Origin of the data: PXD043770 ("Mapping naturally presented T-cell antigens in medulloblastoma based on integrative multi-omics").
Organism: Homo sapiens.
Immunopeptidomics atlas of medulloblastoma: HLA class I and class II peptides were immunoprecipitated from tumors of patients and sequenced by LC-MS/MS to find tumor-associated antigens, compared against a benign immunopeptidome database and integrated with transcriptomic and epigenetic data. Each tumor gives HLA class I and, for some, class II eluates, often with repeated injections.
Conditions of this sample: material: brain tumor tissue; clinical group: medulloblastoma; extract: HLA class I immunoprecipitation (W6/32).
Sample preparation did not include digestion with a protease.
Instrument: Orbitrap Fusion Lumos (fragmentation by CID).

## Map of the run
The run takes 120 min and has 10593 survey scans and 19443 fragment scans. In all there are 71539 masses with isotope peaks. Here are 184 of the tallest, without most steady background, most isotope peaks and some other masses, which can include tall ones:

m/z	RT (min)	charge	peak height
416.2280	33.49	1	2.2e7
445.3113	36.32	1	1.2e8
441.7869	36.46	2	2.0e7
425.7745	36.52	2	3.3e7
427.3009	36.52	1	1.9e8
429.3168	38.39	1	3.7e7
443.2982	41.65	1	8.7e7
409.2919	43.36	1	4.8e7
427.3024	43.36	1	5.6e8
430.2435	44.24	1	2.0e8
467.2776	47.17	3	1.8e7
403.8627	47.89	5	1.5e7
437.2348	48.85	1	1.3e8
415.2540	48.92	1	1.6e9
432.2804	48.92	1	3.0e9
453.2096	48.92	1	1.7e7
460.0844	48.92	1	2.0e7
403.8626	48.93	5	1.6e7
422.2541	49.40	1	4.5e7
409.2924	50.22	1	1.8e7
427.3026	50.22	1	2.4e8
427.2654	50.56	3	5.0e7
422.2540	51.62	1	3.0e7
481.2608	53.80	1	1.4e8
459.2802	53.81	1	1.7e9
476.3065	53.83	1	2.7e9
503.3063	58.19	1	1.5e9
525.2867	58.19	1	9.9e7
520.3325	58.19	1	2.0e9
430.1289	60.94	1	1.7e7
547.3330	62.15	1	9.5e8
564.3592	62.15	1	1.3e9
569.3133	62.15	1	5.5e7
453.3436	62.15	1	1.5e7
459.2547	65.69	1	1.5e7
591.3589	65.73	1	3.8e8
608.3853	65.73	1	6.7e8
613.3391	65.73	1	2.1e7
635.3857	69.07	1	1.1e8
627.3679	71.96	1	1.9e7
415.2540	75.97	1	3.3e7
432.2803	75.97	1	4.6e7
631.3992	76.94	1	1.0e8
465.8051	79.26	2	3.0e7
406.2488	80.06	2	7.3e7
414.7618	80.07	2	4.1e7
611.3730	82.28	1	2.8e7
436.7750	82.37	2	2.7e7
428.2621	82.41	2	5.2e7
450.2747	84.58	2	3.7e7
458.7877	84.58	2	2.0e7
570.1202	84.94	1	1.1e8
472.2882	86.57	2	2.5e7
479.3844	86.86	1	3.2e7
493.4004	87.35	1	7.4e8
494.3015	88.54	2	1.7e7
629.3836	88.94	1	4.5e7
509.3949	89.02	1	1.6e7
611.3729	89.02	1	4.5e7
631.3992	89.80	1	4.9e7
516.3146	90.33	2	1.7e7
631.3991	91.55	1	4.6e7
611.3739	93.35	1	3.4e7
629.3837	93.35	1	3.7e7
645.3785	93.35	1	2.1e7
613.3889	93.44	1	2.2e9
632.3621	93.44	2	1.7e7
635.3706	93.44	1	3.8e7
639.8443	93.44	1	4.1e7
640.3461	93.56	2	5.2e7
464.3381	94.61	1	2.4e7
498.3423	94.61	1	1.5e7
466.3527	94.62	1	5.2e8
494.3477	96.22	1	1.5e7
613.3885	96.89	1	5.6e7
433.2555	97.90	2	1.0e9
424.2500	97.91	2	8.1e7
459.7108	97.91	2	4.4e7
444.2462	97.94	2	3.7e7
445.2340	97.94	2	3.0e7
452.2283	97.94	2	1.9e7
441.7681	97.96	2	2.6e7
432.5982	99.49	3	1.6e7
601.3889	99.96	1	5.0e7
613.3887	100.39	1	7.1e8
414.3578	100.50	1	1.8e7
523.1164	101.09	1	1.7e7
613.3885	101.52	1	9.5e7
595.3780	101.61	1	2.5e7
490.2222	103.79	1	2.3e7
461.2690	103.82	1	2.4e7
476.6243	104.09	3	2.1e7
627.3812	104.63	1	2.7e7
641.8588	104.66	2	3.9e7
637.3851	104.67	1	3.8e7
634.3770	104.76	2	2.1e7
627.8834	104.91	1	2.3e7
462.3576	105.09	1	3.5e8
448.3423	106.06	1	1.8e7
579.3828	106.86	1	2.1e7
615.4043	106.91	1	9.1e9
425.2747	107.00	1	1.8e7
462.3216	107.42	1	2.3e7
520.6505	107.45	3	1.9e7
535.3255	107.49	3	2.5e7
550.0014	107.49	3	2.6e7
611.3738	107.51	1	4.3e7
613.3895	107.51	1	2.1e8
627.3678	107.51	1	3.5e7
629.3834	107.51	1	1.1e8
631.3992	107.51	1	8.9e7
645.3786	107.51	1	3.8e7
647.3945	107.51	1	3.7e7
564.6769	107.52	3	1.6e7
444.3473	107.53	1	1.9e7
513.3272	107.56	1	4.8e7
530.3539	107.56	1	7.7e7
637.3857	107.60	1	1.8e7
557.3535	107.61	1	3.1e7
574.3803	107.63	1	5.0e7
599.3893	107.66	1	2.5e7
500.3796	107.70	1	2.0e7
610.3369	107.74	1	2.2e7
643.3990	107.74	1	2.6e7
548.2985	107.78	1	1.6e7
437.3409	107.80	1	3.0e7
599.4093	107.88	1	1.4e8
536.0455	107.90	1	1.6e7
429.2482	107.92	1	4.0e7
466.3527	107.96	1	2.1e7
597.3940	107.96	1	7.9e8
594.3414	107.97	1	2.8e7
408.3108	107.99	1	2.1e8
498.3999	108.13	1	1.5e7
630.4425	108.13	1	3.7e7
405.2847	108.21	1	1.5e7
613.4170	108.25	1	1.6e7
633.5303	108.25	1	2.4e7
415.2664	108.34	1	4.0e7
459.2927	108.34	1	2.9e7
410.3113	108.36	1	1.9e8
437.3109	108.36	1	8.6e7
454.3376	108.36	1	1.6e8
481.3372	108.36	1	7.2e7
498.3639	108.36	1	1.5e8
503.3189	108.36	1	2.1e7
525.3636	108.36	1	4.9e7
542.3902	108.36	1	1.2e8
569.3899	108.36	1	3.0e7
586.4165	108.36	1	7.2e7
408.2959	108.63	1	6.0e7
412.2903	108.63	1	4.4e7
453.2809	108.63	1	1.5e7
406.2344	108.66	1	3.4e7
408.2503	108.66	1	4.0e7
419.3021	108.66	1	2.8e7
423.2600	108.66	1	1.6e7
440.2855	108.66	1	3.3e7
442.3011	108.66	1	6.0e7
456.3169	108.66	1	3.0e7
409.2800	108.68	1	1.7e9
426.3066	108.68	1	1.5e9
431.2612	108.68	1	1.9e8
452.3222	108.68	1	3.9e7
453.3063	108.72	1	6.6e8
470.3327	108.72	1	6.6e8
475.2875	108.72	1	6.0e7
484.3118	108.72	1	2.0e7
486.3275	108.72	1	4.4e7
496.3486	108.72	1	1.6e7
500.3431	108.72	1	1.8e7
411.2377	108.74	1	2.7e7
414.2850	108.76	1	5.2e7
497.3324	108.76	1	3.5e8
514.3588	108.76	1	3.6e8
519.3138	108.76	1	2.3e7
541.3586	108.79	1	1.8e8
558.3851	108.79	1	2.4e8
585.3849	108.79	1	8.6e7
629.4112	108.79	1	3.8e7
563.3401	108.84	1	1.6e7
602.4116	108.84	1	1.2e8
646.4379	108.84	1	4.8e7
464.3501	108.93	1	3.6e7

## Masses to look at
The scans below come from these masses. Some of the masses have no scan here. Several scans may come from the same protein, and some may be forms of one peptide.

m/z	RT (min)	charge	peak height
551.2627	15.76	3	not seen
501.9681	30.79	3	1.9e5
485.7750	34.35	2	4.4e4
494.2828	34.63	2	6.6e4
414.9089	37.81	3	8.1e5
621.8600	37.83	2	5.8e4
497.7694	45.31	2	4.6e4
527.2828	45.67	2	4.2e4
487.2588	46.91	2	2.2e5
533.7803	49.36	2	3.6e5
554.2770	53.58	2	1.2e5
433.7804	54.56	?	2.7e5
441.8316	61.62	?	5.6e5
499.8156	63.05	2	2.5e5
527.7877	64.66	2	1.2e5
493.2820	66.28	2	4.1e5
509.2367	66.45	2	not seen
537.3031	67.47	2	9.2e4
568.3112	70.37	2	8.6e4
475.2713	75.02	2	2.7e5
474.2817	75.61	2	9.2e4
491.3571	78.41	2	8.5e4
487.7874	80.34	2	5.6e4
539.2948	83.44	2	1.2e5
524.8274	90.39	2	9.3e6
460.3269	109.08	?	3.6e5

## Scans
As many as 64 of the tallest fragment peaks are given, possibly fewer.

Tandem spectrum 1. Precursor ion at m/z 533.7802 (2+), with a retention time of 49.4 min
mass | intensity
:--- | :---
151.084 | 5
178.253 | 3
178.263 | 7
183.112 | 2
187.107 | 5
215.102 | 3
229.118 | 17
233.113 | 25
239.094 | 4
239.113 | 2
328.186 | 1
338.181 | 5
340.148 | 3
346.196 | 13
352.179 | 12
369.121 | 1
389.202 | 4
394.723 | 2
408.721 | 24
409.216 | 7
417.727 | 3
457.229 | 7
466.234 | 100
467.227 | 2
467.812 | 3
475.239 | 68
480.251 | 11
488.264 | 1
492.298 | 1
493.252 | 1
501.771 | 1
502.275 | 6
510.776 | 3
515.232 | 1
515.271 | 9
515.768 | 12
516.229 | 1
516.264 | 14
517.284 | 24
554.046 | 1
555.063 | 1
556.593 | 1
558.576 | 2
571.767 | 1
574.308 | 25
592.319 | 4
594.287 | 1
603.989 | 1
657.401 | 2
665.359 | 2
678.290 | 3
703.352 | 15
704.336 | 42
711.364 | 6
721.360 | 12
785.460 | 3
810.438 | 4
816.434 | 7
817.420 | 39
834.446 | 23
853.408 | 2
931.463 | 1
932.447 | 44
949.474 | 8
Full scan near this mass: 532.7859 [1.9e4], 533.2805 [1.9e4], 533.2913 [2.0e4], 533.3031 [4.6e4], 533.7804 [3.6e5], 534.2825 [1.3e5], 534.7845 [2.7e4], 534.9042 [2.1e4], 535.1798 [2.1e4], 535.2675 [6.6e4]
Peak labels:
233.11 → y(2)
346.20 → y(3)
475.24 → y(4)
574.31 → y(5)
711.36 → y(6)
810.44 → y(7)
493.25 → b(4)
592.32 → b(5)
721.36 → b(6)
834.45 → b(7)
417.73 → b(7)++
949.47 → b(8)
215.10 → y(2)-H2O
328.19 → y(3)-H2O
457.23 → y(4)-H2O
239.11 → b(2)-H2O
338.18 → b(3)-H2O
703.35 → b(6)-H2O
704.34 → b(6)-NH3
352.18 → b(6)-H2O++
816.43 → b(7)-H2O
817.42 → b(7)-NH3
408.72 → b(7)-H2O++
409.22 → b(7)-NH3++
931.46 → b(8)-H2O
932.45 → b(8)-NH3
466.23 → b(8)-H2O++
229.12 → internal VE
Peptide: QQVHVELDV
Estimated confidence: 99%
Source protein: Glial fibrillary acidic protein (GFAP, P14136)

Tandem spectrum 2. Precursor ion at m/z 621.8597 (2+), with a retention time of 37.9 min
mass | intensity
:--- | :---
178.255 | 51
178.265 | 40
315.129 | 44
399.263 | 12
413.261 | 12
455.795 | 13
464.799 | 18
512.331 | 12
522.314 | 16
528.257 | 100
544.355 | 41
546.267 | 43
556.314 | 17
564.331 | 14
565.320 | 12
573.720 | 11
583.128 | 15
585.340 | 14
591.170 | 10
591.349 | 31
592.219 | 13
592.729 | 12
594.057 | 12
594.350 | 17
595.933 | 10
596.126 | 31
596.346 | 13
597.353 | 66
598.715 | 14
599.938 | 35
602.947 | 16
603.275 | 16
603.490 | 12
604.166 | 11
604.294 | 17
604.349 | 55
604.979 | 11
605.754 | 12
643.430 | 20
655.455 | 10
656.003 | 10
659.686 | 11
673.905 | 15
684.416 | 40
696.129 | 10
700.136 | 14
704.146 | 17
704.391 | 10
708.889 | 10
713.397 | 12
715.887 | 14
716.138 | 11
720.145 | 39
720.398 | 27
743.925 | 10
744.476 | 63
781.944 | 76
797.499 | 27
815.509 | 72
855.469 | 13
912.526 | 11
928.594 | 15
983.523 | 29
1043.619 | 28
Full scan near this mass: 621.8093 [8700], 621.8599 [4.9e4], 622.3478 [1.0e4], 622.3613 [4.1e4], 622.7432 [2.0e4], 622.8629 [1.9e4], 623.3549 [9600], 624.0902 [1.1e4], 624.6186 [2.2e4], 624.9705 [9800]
Peak labels:
544.36 → y(4)
643.43 → y(5)
744.48 → y(6)
815.51 → y(7)
928.59 → y(8)
464.80 → y(8)++
1043.62 → y(9)
522.31 → y(9)++
315.13 → b(3)
855.47 → b(8)
983.52 → b(9)
556.31 → b(10)++
797.50 → y(7)-H2O
455.80 → y(8)-H2O++
413.26 → internal RQK
512.33 → internal VRQK
Peptide: AQDLATVRQKL
Estimated confidence: 99%
Source protein: Glial fibrillary acidic protein (GFAP, P14136)

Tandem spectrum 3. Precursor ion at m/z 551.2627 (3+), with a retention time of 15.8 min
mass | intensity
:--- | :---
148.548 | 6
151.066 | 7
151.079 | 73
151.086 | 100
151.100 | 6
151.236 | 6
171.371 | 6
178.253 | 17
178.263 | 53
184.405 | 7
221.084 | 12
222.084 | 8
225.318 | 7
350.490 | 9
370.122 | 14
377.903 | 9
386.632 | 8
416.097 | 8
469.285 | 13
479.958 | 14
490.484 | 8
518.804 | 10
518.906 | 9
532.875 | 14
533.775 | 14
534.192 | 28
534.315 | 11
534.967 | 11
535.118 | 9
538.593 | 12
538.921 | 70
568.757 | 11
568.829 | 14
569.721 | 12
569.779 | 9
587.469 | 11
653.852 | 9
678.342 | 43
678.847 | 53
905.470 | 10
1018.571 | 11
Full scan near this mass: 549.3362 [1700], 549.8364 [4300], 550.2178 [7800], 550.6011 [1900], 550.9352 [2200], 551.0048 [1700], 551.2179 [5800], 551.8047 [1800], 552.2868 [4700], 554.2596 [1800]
Peak labels: nothing assigned
Peptide: unknown

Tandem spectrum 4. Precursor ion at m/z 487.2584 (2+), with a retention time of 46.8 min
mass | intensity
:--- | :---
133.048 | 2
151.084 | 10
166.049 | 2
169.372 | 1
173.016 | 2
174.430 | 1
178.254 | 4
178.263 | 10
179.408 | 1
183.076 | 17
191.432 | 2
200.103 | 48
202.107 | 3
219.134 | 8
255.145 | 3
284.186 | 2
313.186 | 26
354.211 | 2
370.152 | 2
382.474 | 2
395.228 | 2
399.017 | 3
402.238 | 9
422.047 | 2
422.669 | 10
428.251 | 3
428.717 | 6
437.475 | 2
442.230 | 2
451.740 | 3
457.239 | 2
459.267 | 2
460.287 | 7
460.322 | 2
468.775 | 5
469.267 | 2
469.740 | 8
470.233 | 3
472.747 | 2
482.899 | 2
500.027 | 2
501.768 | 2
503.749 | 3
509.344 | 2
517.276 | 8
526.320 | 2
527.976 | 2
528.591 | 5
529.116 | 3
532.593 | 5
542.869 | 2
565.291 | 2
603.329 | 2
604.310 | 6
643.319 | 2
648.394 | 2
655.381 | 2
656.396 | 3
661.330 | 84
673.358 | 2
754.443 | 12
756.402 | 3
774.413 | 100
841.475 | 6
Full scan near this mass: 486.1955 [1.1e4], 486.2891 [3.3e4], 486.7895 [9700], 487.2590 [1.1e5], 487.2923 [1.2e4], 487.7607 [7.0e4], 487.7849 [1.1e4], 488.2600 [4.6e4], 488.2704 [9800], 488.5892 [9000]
Peak labels:
255.15 → y(2)
354.21 → y(3)
517.28 → y(4)
604.31 → y(5)
661.33 → y(6)
774.41 → y(7)
451.74 → y(8)++
200.10 → b(2)
313.19 → b(3)
457.24 → b(5)
428.72 → b(8)++
643.32 → y(6)-H2O
756.40 → y(7)-H2O
183.08 → b(2)-NH3
Peptide: AQIGSYVHV
Estimated confidence: 99%
Source protein: Dynactin subunit 5 (DCTN5, Q9BTE1)

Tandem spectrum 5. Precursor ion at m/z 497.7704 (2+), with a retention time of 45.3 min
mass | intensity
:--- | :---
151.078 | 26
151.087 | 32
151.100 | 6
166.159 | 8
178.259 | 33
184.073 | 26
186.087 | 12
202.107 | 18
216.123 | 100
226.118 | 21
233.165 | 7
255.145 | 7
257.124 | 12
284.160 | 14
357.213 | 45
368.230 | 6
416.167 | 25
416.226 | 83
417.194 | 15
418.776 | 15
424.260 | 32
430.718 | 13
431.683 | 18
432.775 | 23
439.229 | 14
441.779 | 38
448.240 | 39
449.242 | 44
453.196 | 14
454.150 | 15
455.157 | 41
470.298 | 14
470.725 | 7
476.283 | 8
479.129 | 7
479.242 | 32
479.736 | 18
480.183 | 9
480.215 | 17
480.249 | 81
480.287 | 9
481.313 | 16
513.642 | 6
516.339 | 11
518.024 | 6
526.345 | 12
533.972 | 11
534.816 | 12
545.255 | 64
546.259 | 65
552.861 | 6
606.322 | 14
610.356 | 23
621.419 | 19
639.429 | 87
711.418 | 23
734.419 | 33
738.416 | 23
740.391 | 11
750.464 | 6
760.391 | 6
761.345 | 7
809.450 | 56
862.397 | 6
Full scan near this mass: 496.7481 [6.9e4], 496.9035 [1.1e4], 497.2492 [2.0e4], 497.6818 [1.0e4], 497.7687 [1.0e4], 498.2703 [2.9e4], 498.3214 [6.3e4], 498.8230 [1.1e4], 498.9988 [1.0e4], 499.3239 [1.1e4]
Peak labels:
255.15 → y(2)
368.23 → y(3)
481.31 → y(4)
610.36 → y(5)
738.42 → y(6)
809.45 → y(7)
186.09 → b(2)
257.12 → b(3)
740.39 → b(7)
439.23 → b(8)++
430.72 → b(8)-NH3++
Peptide: GQAQEILHV
Estimated confidence: 90%
Source protein: Serine/threonine-protein kinase WNK3 (WNK3, Q9BYP7)

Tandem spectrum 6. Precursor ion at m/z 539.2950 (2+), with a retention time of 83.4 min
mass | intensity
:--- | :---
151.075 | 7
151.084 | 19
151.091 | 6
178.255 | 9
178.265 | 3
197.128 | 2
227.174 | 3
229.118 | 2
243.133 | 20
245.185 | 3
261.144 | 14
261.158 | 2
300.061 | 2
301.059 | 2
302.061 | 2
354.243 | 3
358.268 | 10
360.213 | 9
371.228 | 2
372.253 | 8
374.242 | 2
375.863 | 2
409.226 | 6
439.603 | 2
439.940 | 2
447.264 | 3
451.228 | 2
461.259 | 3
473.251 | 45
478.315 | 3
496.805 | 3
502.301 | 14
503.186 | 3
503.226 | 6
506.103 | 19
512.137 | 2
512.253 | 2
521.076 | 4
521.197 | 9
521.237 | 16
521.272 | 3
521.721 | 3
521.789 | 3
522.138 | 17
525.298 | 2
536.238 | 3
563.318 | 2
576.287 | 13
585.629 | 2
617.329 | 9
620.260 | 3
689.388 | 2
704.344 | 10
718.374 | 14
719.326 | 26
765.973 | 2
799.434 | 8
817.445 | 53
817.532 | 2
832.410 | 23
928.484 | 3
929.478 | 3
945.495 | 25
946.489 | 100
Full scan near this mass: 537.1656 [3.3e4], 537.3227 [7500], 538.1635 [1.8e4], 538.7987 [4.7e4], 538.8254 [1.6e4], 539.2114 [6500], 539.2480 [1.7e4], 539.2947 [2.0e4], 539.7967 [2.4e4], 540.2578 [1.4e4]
Peak labels:
261.14 → y(2)
360.21 → y(3)
461.26 → y(4)
576.29 → y(5)
704.34 → y(6)
261.16 → b(2)
374.24 → b(3)
502.30 → b(4)
617.33 → b(5)
718.37 → b(6)
817.45 → b(7)
946.49 → b(8)
243.13 → y(2)-H2O
799.43 → b(7)-H2O
928.48 → b(8)-H2O
227.17 → internal LL
229.12 → internal VE
Peptide: FLLQDTVEL
Estimated confidence: 99%
Source protein: Eukaryotic translation initiation factor 4 gamma 2 (EIF4G2, P78344)

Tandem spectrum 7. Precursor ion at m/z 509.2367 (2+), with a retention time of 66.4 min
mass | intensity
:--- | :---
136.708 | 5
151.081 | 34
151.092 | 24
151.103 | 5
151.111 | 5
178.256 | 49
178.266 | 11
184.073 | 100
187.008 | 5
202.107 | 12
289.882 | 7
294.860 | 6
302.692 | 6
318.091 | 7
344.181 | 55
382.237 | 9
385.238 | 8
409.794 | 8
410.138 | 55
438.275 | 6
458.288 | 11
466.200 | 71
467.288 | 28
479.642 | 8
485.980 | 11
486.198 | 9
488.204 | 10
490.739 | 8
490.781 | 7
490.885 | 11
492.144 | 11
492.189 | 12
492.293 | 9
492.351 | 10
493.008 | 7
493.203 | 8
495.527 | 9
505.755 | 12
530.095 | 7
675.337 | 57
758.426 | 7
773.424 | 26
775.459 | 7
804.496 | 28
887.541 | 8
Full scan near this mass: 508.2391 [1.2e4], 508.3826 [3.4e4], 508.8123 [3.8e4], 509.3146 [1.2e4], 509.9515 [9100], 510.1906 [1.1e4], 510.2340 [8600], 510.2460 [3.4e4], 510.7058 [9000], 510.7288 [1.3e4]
Peak labels: nothing assigned
Peptide: not identified

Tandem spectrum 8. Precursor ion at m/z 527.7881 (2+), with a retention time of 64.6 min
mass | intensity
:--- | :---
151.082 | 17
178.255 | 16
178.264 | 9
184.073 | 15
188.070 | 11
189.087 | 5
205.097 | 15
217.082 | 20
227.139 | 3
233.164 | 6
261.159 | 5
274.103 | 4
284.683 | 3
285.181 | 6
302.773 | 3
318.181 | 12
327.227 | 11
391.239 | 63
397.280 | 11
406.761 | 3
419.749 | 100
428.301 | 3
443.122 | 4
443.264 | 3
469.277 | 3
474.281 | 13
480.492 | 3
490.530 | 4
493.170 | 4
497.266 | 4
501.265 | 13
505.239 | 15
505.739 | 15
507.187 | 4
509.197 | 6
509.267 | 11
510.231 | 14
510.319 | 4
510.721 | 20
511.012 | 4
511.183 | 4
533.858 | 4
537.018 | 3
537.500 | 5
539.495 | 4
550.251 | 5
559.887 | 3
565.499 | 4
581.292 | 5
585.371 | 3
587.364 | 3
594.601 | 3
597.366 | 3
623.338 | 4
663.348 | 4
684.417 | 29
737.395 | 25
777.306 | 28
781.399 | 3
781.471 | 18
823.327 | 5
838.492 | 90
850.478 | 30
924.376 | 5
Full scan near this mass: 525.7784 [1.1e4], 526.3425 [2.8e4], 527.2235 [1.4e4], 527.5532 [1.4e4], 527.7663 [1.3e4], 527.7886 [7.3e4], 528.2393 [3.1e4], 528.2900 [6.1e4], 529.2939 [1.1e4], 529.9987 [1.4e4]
Peak labels:
205.10 → y(1)
318.18 → y(2)
474.28 → y(3)
587.36 → y(4)
684.42 → y(5)
781.47 → y(6)
391.24 → y(6)++
838.49 → y(7)
419.75 → y(7)++
217.08 → b(2)
274.10 → b(3)
581.29 → b(6)
737.40 → b(7)
850.48 → b(8)
189.09 → a(2)
Peptide: SEGPPLRLW
Estimated confidence: 99%
Source protein: Rho GTPase-activating protein 7 (DLC1, Q96QB1)

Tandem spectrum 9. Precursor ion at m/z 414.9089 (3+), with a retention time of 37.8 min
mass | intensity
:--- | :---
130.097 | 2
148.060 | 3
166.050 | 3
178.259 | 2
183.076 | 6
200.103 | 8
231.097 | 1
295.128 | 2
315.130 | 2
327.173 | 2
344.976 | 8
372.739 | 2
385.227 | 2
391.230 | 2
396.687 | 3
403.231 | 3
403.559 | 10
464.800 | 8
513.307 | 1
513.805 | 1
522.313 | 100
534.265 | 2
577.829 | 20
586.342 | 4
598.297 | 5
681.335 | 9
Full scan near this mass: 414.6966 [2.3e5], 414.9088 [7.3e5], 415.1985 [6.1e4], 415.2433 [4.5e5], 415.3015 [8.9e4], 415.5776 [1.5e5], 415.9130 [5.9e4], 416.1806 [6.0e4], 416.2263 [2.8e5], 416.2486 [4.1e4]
The same neutral mass as scan 2, at another charge and at about the same time. The peaks in common include scan 2's b(3), y(8)++ and y(9)++.
Peak labels:
372.74 → y(6)++
464.80 → y(8)++
522.31 → y(9)++
586.34 → y(10)++
391.23 → y(10)+++
200.10 → b(2)
315.13 → b(3)
513.31 → y(9)-H2O++
513.81 → y(9)-NH3++
577.83 → y(10)-NH3++
183.08 → b(2)-NH3
Peptide: AQDLATVRQKL
Estimated confidence: 90%
Source protein: Glial fibrillary acidic protein (GFAP, P14136)

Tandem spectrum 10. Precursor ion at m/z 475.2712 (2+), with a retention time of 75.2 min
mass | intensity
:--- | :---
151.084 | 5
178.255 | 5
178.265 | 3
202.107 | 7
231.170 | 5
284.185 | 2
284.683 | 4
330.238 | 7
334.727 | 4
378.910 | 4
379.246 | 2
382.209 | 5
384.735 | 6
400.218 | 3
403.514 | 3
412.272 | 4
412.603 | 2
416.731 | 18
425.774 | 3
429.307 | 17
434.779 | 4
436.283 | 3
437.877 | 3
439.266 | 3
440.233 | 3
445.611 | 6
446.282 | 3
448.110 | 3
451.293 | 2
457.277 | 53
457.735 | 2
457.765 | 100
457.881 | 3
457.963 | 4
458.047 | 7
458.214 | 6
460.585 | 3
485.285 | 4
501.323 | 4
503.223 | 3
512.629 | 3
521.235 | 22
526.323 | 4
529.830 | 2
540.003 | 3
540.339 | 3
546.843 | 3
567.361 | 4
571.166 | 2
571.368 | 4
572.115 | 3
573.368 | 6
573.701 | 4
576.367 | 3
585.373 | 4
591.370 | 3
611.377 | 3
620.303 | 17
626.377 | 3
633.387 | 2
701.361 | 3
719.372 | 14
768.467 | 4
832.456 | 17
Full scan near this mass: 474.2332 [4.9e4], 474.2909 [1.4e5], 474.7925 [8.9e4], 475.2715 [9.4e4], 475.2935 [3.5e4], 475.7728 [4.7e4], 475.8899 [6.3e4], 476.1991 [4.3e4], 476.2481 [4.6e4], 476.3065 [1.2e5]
Peak labels:
231.17 → y(2)
330.24 → y(3)
429.31 → y(4)
521.24 → b(5)
620.30 → b(6)
719.37 → b(7)
832.46 → b(8)
503.22 → b(5)-H2O
701.36 → b(7)-H2O
Peptide: SQTGFVVLV
Estimated confidence: 99%
Source protein: Chitinase-3-like protein 1 (CHI3L1, P36222)

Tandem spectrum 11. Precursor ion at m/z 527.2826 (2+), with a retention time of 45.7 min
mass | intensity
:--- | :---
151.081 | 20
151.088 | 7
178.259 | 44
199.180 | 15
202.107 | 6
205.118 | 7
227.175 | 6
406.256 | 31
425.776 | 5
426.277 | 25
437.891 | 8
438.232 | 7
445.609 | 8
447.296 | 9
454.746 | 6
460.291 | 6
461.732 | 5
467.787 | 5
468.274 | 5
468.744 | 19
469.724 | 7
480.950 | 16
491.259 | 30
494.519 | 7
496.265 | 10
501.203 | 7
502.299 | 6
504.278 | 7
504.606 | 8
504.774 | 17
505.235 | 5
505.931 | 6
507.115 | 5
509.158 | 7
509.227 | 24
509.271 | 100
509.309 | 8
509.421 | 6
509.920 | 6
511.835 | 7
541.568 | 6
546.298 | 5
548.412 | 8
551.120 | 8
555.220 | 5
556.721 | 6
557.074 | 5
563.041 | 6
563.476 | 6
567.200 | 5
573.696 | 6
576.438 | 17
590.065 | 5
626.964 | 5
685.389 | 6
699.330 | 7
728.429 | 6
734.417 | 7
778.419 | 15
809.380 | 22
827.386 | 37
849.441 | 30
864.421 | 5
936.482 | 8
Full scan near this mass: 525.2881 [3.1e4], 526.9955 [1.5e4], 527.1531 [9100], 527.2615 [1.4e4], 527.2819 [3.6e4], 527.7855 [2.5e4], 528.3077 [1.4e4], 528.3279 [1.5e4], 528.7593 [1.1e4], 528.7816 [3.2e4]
Peak labels:
205.12 → y(2)
699.33 → y(6)
827.39 → y(7)
227.18 → b(2)
734.42 → b(6)
849.44 → b(7)
936.48 → b(8)
468.74 → b(8)++
809.38 → y(7)-H2O
461.73 → y(8)-H2O++
199.18 → a(2)
Peptide: LLQEHLDSV
Estimated confidence: 99%
Source protein: Serine/threonine-protein kinase 32A (STK32A, Q8WU08)

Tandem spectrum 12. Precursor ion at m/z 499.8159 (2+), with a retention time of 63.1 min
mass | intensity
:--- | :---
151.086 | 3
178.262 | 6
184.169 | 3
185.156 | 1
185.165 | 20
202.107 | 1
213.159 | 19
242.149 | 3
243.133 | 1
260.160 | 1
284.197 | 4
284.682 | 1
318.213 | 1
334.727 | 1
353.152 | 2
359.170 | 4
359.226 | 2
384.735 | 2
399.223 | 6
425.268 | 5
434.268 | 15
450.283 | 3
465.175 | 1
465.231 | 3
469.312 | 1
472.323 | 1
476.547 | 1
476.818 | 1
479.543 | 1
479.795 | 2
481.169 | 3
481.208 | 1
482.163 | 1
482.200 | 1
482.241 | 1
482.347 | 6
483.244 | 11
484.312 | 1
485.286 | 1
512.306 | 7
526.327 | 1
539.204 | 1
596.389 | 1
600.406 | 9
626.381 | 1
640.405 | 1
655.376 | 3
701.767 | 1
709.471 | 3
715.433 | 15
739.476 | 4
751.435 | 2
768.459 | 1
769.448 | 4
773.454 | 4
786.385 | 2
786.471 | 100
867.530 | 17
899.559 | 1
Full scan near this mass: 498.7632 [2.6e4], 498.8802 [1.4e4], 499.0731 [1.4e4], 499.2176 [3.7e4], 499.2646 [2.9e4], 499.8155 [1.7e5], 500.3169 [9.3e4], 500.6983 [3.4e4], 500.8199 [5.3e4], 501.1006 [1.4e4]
Peak labels:
260.16 → y(2)
359.23 → y(3)
600.41 → y(5)
715.43 → y(6)
786.47 → y(7)
899.56 → y(8)
450.28 → y(8)++
213.16 → b(2)
284.20 → b(3)
399.22 → b(4)
512.31 → b(5)
640.41 → b(6)
739.48 → b(7)
867.53 → b(8)
434.27 → b(8)++
242.15 → y(2)-H2O
243.13 → y(2)-NH3
469.31 → y(4)-H2O
768.46 → y(7)-H2O
769.45 → y(7)-NH3
384.74 → y(7)-H2O++
425.27 → b(8)-H2O++
185.17 → a(2)
484.31 → a(5)
Peptide: VLADLKVQL
Estimated confidence: 99%
Source protein: Prefoldin subunit 4 (PFDN4, Q9NQP4)

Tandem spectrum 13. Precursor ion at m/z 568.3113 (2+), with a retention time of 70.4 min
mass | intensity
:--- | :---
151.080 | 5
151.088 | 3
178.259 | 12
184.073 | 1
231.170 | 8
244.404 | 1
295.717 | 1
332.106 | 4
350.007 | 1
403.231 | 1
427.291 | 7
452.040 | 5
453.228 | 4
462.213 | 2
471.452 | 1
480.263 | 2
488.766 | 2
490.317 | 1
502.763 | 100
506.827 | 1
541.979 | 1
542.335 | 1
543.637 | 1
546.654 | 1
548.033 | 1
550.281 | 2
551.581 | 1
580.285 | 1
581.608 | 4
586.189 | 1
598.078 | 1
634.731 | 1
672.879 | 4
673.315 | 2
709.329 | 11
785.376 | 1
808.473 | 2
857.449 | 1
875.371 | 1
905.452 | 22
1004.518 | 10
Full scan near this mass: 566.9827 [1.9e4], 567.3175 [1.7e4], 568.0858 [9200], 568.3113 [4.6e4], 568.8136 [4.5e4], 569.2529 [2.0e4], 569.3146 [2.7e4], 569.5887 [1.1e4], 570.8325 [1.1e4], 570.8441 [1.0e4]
Peak labels:
231.17 → y(2)
427.29 → y(4)
580.29 → b(4)
709.33 → b(5)
905.45 → b(7)
453.23 → b(7)++
1004.52 → b(8)
502.76 → b(8)++
Peptide: FRFEEPVVL
Estimated confidence: 95%
Source protein: Neurogenic locus notch homolog protein 1 (NOTCH1, P46531)

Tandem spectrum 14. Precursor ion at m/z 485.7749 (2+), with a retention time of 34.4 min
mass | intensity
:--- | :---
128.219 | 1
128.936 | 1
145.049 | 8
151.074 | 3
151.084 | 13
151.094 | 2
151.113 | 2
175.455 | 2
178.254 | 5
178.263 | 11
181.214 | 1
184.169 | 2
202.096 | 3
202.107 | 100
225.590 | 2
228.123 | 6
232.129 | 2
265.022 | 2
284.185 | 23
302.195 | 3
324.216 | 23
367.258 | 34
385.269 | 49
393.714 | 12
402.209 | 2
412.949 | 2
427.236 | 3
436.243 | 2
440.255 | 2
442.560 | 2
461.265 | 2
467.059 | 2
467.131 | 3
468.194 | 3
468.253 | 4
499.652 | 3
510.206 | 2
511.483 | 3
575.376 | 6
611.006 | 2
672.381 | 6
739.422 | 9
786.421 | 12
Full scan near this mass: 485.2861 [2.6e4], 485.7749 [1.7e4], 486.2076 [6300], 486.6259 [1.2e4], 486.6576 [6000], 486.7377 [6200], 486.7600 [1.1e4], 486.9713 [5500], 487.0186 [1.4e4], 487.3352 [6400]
Peak labels:
232.13 → y(2)
672.38 → y(6)
786.42 → y(7)
393.71 → y(7)++
739.42 → b(7)
427.24 → b(8)++
Peptide: ALNGNRINV
Estimated confidence: 90%
Source protein: Rho GTPase-activating protein 7 (DLC1, Q96QB1)

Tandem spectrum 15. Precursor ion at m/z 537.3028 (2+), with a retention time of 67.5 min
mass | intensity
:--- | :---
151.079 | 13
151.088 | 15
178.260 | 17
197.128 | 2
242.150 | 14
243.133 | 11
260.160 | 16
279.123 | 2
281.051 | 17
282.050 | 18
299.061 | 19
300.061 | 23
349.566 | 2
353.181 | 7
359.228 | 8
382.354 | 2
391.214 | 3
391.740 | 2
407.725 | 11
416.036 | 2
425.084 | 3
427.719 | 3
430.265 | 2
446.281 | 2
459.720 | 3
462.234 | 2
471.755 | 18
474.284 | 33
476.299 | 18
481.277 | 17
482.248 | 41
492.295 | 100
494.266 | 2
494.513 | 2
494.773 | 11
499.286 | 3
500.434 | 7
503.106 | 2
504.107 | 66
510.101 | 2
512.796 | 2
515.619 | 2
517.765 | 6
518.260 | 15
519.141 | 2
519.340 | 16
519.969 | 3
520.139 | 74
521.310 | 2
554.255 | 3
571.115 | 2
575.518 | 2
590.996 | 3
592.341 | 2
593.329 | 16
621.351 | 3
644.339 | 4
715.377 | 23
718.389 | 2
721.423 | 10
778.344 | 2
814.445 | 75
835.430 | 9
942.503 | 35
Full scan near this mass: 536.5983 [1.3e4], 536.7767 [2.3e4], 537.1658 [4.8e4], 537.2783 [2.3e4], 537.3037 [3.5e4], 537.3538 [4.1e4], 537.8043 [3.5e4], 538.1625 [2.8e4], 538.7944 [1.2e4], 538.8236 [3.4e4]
Peak labels:
260.16 → y(2)
359.23 → y(3)
430.27 → y(4)
593.33 → y(5)
721.42 → y(6)
353.18 → b(3)
481.28 → b(4)
644.34 → b(5)
715.38 → b(6)
814.45 → b(7)
407.73 → b(7)++
942.50 → b(8)
471.76 → b(8)++
242.15 → y(2)-H2O
243.13 → y(2)-NH3
462.23 → internal YAVQ
Peptide: (-17.03)-QQLKYAVQI
Estimated confidence: 99%
Source protein: Tyrosine-protein kinase JAK1 (JAK1, P23458)

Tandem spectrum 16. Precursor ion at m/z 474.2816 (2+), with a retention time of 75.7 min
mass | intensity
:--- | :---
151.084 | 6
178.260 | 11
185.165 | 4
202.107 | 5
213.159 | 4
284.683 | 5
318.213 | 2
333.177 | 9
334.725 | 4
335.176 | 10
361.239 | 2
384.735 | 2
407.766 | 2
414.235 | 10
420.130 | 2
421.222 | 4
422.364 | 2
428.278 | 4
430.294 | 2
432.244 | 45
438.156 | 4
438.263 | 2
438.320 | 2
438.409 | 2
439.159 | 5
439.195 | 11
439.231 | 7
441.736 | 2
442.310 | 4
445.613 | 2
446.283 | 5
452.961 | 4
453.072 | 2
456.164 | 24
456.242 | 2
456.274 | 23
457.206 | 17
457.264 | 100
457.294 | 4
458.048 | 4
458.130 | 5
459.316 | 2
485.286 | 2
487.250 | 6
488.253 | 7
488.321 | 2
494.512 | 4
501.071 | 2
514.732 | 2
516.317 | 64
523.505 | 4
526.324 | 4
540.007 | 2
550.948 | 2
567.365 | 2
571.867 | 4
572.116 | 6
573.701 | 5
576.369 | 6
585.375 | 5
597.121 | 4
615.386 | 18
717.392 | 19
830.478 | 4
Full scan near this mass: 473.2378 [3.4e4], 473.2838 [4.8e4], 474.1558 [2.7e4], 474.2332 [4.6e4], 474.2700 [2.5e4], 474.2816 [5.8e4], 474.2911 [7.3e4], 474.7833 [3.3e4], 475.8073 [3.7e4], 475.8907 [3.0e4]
Peak labels:
333.18 → y(3)
432.24 → y(4)
213.16 → b(2)
516.32 → b(5)
615.39 → b(6)
830.48 → b(8)
414.24 → y(4)-H2O
717.39 → y(7)-H2O
185.17 → a(2)
488.32 → a(5)
Peptide: VLFGVVNTV
Estimated confidence: 98%
Source protein: Protein-cysteine N-palmitoyltransferase HHAT-like protein (HHATL, Q9HCP6)

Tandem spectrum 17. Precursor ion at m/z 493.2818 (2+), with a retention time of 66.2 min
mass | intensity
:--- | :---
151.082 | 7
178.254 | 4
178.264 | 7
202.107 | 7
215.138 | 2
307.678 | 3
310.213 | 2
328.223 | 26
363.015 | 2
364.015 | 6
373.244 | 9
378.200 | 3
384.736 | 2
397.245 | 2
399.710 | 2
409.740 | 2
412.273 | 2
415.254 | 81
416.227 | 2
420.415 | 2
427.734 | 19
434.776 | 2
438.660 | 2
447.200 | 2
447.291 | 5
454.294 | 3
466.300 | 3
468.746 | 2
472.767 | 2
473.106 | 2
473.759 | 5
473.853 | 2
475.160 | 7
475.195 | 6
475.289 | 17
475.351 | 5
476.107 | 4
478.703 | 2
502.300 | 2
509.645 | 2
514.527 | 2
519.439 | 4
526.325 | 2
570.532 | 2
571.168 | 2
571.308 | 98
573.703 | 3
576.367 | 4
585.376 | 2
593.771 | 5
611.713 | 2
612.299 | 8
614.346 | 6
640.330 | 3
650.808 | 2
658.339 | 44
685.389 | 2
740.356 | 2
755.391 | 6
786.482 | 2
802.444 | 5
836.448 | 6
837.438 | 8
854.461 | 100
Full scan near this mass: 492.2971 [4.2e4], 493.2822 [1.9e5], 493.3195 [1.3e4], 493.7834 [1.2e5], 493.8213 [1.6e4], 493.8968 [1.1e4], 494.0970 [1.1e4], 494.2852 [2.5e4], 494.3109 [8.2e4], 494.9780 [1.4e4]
Peak labels:
415.25 → y(4)
215.14 → b(2)
328.22 → b(3)
571.31 → b(5)
658.34 → b(6)
755.39 → b(7)
854.46 → b(8)
397.25 → y(4)-H2O
310.21 → b(3)-H2O
640.33 → b(6)-H2O
836.45 → b(8)-H2O
837.44 → b(8)-NH3
Peptide: TLINESPVL
Estimated confidence: 99%
Source protein: Platelet-derived growth factor receptor beta (PDGFRB, P09619)

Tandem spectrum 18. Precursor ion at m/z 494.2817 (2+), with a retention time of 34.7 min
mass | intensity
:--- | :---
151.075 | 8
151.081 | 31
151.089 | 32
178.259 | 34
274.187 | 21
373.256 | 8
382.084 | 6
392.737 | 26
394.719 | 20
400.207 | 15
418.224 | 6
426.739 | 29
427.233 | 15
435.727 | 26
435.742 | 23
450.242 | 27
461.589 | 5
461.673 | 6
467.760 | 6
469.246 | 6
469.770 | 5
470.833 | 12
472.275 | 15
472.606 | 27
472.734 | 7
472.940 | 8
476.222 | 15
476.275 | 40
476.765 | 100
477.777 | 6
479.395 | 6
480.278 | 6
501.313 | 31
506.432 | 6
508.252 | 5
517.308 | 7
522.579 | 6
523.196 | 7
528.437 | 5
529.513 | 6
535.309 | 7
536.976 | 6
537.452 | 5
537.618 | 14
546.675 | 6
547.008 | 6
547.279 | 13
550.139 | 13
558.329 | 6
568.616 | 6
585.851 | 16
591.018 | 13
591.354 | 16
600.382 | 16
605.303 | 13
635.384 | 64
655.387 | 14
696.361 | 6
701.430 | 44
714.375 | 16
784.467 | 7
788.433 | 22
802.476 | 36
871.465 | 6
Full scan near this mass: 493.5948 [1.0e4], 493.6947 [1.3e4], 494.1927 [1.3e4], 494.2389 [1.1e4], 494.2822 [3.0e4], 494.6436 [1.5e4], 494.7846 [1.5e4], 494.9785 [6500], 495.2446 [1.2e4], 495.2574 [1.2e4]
Peak labels:
274.19 → y(2)
373.26 → y(3)
501.31 → y(4)
600.38 → y(5)
701.43 → y(6)
802.48 → y(7)
714.38 → b(7)
435.74 → b(8)++
784.47 → y(7)-H2O
392.74 → y(7)-H2O++
696.36 → b(7)-H2O
426.74 → b(8)-H2O++
427.23 → b(8)-NH3++
Peptide: GQTTVQVRV
Estimated confidence: 99%
Source protein: RNA-binding E3 ubiquitin-protein ligase MEX3C (MEX3C, Q5U5Q3)

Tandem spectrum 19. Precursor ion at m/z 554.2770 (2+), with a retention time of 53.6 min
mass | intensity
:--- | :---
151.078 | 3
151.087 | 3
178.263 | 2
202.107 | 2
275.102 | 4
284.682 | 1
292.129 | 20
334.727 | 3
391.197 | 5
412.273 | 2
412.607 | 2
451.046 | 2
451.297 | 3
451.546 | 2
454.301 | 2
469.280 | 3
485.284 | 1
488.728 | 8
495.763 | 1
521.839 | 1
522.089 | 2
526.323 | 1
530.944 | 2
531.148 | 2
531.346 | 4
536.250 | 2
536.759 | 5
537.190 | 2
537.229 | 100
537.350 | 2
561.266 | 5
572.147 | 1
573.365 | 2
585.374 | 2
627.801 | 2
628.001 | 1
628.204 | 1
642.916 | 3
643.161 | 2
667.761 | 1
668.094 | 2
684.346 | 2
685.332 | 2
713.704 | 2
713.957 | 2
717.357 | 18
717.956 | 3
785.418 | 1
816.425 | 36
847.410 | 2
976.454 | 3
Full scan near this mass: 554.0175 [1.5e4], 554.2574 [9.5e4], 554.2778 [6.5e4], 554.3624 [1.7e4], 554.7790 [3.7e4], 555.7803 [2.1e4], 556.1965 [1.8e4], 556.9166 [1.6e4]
Peak labels:
561.27 → y(4)
717.36 → y(6)
816.43 → y(7)
292.13 → b(2)
391.20 → b(3)
684.35 → b(6)
847.41 → b(7)
976.45 → b(8)
488.73 → b(8)++
275.10 → b(2)-NH3
Peptide: YQVGVHYEL
Estimated confidence: 99%
Source protein: Cytoplasmic dynein 1 heavy chain 1 (DYNC1H1, Q14204)

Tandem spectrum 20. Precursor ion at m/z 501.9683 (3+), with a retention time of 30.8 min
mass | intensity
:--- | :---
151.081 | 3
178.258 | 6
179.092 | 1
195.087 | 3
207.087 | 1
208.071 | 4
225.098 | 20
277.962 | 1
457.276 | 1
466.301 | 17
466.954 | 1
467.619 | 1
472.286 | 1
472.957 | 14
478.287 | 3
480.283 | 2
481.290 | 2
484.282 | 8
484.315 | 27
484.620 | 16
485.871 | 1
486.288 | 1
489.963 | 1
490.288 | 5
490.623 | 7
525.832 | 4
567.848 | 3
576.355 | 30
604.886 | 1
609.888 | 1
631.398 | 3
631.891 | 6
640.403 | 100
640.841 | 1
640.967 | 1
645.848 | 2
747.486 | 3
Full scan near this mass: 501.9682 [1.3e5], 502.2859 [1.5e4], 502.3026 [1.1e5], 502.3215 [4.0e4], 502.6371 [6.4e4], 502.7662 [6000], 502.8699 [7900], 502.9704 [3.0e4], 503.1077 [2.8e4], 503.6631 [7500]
Peak labels:
747.49 → y(6)
525.83 → y(8)++
576.36 → y(9)++
640.40 → y(10)++
472.96 → y(11)+++
225.10 → b(2)
567.85 → y(9)-NH3++
631.40 → y(10)-H2O++
631.89 → y(10)-NH3++
207.09 → b(2)-H2O
Peptide: SHKTFRIKRFLA
Estimated confidence: 90%
Source protein: Large ribosomal subunit protein eL39 (RPL39, P62891)

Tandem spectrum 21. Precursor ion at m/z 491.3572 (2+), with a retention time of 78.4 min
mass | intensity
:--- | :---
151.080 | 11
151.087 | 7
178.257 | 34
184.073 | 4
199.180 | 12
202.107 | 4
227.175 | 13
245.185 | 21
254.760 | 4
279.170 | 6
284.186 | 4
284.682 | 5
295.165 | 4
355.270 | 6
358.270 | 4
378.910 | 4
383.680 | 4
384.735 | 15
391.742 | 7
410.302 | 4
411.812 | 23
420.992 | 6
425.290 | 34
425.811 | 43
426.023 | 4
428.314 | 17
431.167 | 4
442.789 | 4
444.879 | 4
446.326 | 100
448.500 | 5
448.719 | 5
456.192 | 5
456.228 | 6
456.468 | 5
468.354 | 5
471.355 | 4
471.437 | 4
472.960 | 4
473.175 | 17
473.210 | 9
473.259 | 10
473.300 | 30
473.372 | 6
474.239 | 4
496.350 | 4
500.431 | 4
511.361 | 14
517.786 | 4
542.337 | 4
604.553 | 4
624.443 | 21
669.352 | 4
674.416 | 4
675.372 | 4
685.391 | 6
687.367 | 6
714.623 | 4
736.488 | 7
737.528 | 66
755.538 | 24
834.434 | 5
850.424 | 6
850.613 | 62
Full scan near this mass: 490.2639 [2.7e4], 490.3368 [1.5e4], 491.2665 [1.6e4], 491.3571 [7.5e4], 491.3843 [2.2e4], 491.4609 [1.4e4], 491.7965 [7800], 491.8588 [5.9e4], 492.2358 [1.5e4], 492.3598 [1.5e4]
Peak labels:
245.19 → y(2)
358.27 → y(3)
471.36 → y(4)
755.54 → y(7)
227.18 → b(2)
355.27 → b(3)
511.36 → b(5)
624.44 → b(6)
737.53 → b(7)
850.61 → b(8)
425.81 → b(8)++
199.18 → a(2)
Peptide: ILKGVILLI
Estimated confidence: 98%
Source protein: Eukaryotic translation initiation factor 4 gamma 2 (EIF4G2, P78344)

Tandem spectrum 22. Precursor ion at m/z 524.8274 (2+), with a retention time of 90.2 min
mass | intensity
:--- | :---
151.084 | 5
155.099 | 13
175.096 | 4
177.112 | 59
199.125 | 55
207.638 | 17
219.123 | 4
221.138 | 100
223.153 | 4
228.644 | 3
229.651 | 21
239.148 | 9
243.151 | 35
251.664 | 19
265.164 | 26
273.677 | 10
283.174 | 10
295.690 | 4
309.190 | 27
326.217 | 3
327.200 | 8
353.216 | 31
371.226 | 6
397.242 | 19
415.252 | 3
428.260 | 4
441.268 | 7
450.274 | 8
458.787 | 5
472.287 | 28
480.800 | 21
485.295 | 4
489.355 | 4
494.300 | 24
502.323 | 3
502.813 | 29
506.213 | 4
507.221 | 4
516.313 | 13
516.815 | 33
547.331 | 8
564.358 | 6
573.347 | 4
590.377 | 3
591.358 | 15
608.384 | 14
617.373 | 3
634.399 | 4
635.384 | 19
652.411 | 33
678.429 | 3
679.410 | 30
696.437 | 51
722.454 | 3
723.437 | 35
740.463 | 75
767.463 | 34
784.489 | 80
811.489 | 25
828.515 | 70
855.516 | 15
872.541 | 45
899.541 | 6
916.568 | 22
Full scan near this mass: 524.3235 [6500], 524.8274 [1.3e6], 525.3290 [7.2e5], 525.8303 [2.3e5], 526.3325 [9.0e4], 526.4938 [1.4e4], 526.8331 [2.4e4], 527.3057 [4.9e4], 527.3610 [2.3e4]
Peak labels: nothing assigned
Peptide: not identified

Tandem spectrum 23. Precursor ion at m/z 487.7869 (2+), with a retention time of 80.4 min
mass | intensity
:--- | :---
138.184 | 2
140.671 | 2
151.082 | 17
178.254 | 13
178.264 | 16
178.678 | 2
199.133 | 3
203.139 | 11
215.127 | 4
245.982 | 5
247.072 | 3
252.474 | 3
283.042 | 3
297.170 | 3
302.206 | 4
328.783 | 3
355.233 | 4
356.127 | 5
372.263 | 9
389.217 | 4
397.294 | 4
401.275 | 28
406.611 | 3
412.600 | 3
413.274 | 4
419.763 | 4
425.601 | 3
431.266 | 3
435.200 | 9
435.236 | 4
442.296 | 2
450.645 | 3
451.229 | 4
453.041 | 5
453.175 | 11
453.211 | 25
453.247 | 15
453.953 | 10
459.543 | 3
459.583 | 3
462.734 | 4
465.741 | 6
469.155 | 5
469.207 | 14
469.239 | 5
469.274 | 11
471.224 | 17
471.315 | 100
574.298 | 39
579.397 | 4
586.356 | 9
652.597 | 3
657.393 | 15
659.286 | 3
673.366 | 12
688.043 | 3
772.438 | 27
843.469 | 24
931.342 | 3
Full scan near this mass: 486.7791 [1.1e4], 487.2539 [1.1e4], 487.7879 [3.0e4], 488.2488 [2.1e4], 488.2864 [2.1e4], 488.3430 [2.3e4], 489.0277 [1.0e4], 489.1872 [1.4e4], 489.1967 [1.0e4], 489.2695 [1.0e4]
Peak labels:
203.14 → y(2)
302.21 → y(3)
401.28 → y(4)
586.36 → y(6)
657.39 → y(7)
389.22 → b(4)
574.30 → b(6)
673.37 → b(7)
772.44 → b(8)
843.47 → b(9)
Peptide: GLFAGQVVAL
Estimated confidence: 99%
Source protein: Sodium/potassium/calcium exchanger 3 (SLC24A3, Q9HC58)

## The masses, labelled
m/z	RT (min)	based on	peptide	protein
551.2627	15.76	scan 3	unknown	-
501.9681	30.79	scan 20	SHKTFRIKRFLA	RPL39
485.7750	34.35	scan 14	ALNGNRINV	DLC1
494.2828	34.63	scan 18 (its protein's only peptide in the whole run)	GQTTVQVRV	MEX3C (rests on one peptide)
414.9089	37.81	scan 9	AQDLATVRQKL	GFAP
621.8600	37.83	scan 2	AQDLATVRQKL	GFAP
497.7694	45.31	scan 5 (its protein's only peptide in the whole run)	GQAQEILHV	WNK3 (rests on one peptide)
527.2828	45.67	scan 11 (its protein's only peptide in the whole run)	LLQEHLDSV	STK32A (rests on one peptide)
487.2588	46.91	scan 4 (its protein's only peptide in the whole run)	AQIGSYVHV	DCTN5 (rests on one peptide)
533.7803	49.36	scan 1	QQVHVELDV	GFAP
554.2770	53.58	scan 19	YQVGVHYEL	DYNC1H1
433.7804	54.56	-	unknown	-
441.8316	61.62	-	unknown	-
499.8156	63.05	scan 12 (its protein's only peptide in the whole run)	VLADLKVQL	PFDN4 (rests on one peptide)
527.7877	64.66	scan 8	SEGPPLRLW	DLC1
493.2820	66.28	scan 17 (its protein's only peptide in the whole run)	TLINESPVL	PDGFRB (rests on one peptide)
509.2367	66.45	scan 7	unknown	-
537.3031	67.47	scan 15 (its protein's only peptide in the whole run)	(-17.03)-QQLKYAVQI	JAK1 (rests on one peptide)
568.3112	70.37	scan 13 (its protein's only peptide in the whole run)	FRFEEPVVL	NOTCH1 (rests on one peptide)
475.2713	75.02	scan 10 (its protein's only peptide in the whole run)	SQTGFVVLV	CHI3L1 (rests on one peptide)
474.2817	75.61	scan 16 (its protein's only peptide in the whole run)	VLFGVVNTV	HHATL (rests on one peptide)
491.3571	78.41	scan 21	ILKGVILLI	EIF4G2
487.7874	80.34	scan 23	GLFAGQVVAL	SLC24A3
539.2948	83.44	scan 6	FLLQDTVEL	EIF4G2
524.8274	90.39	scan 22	likely a PEG-type polymer or detergent, in a series 44.026 Da apart in neutral mass	-
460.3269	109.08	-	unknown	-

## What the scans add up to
- Scans 1, 2 and 9: 2 peptides of Glial fibrillary acidic protein (GFAP, P14136). These scans cover residues 145-155 and 218-226 of its 432 residues.
- Scans 6 and 21: 2 peptides of Eukaryotic translation initiation factor 4 gamma 2 (EIF4G2, P78344). These scans cover residues 110-118 and 296-304 of its 907 residues.
- Scans 8 and 14: 2 peptides of Rho GTPase-activating protein 7 (DLC1, Q96QB1). These scans cover residues 718-726 and 1360-1368 of its 1528 residues.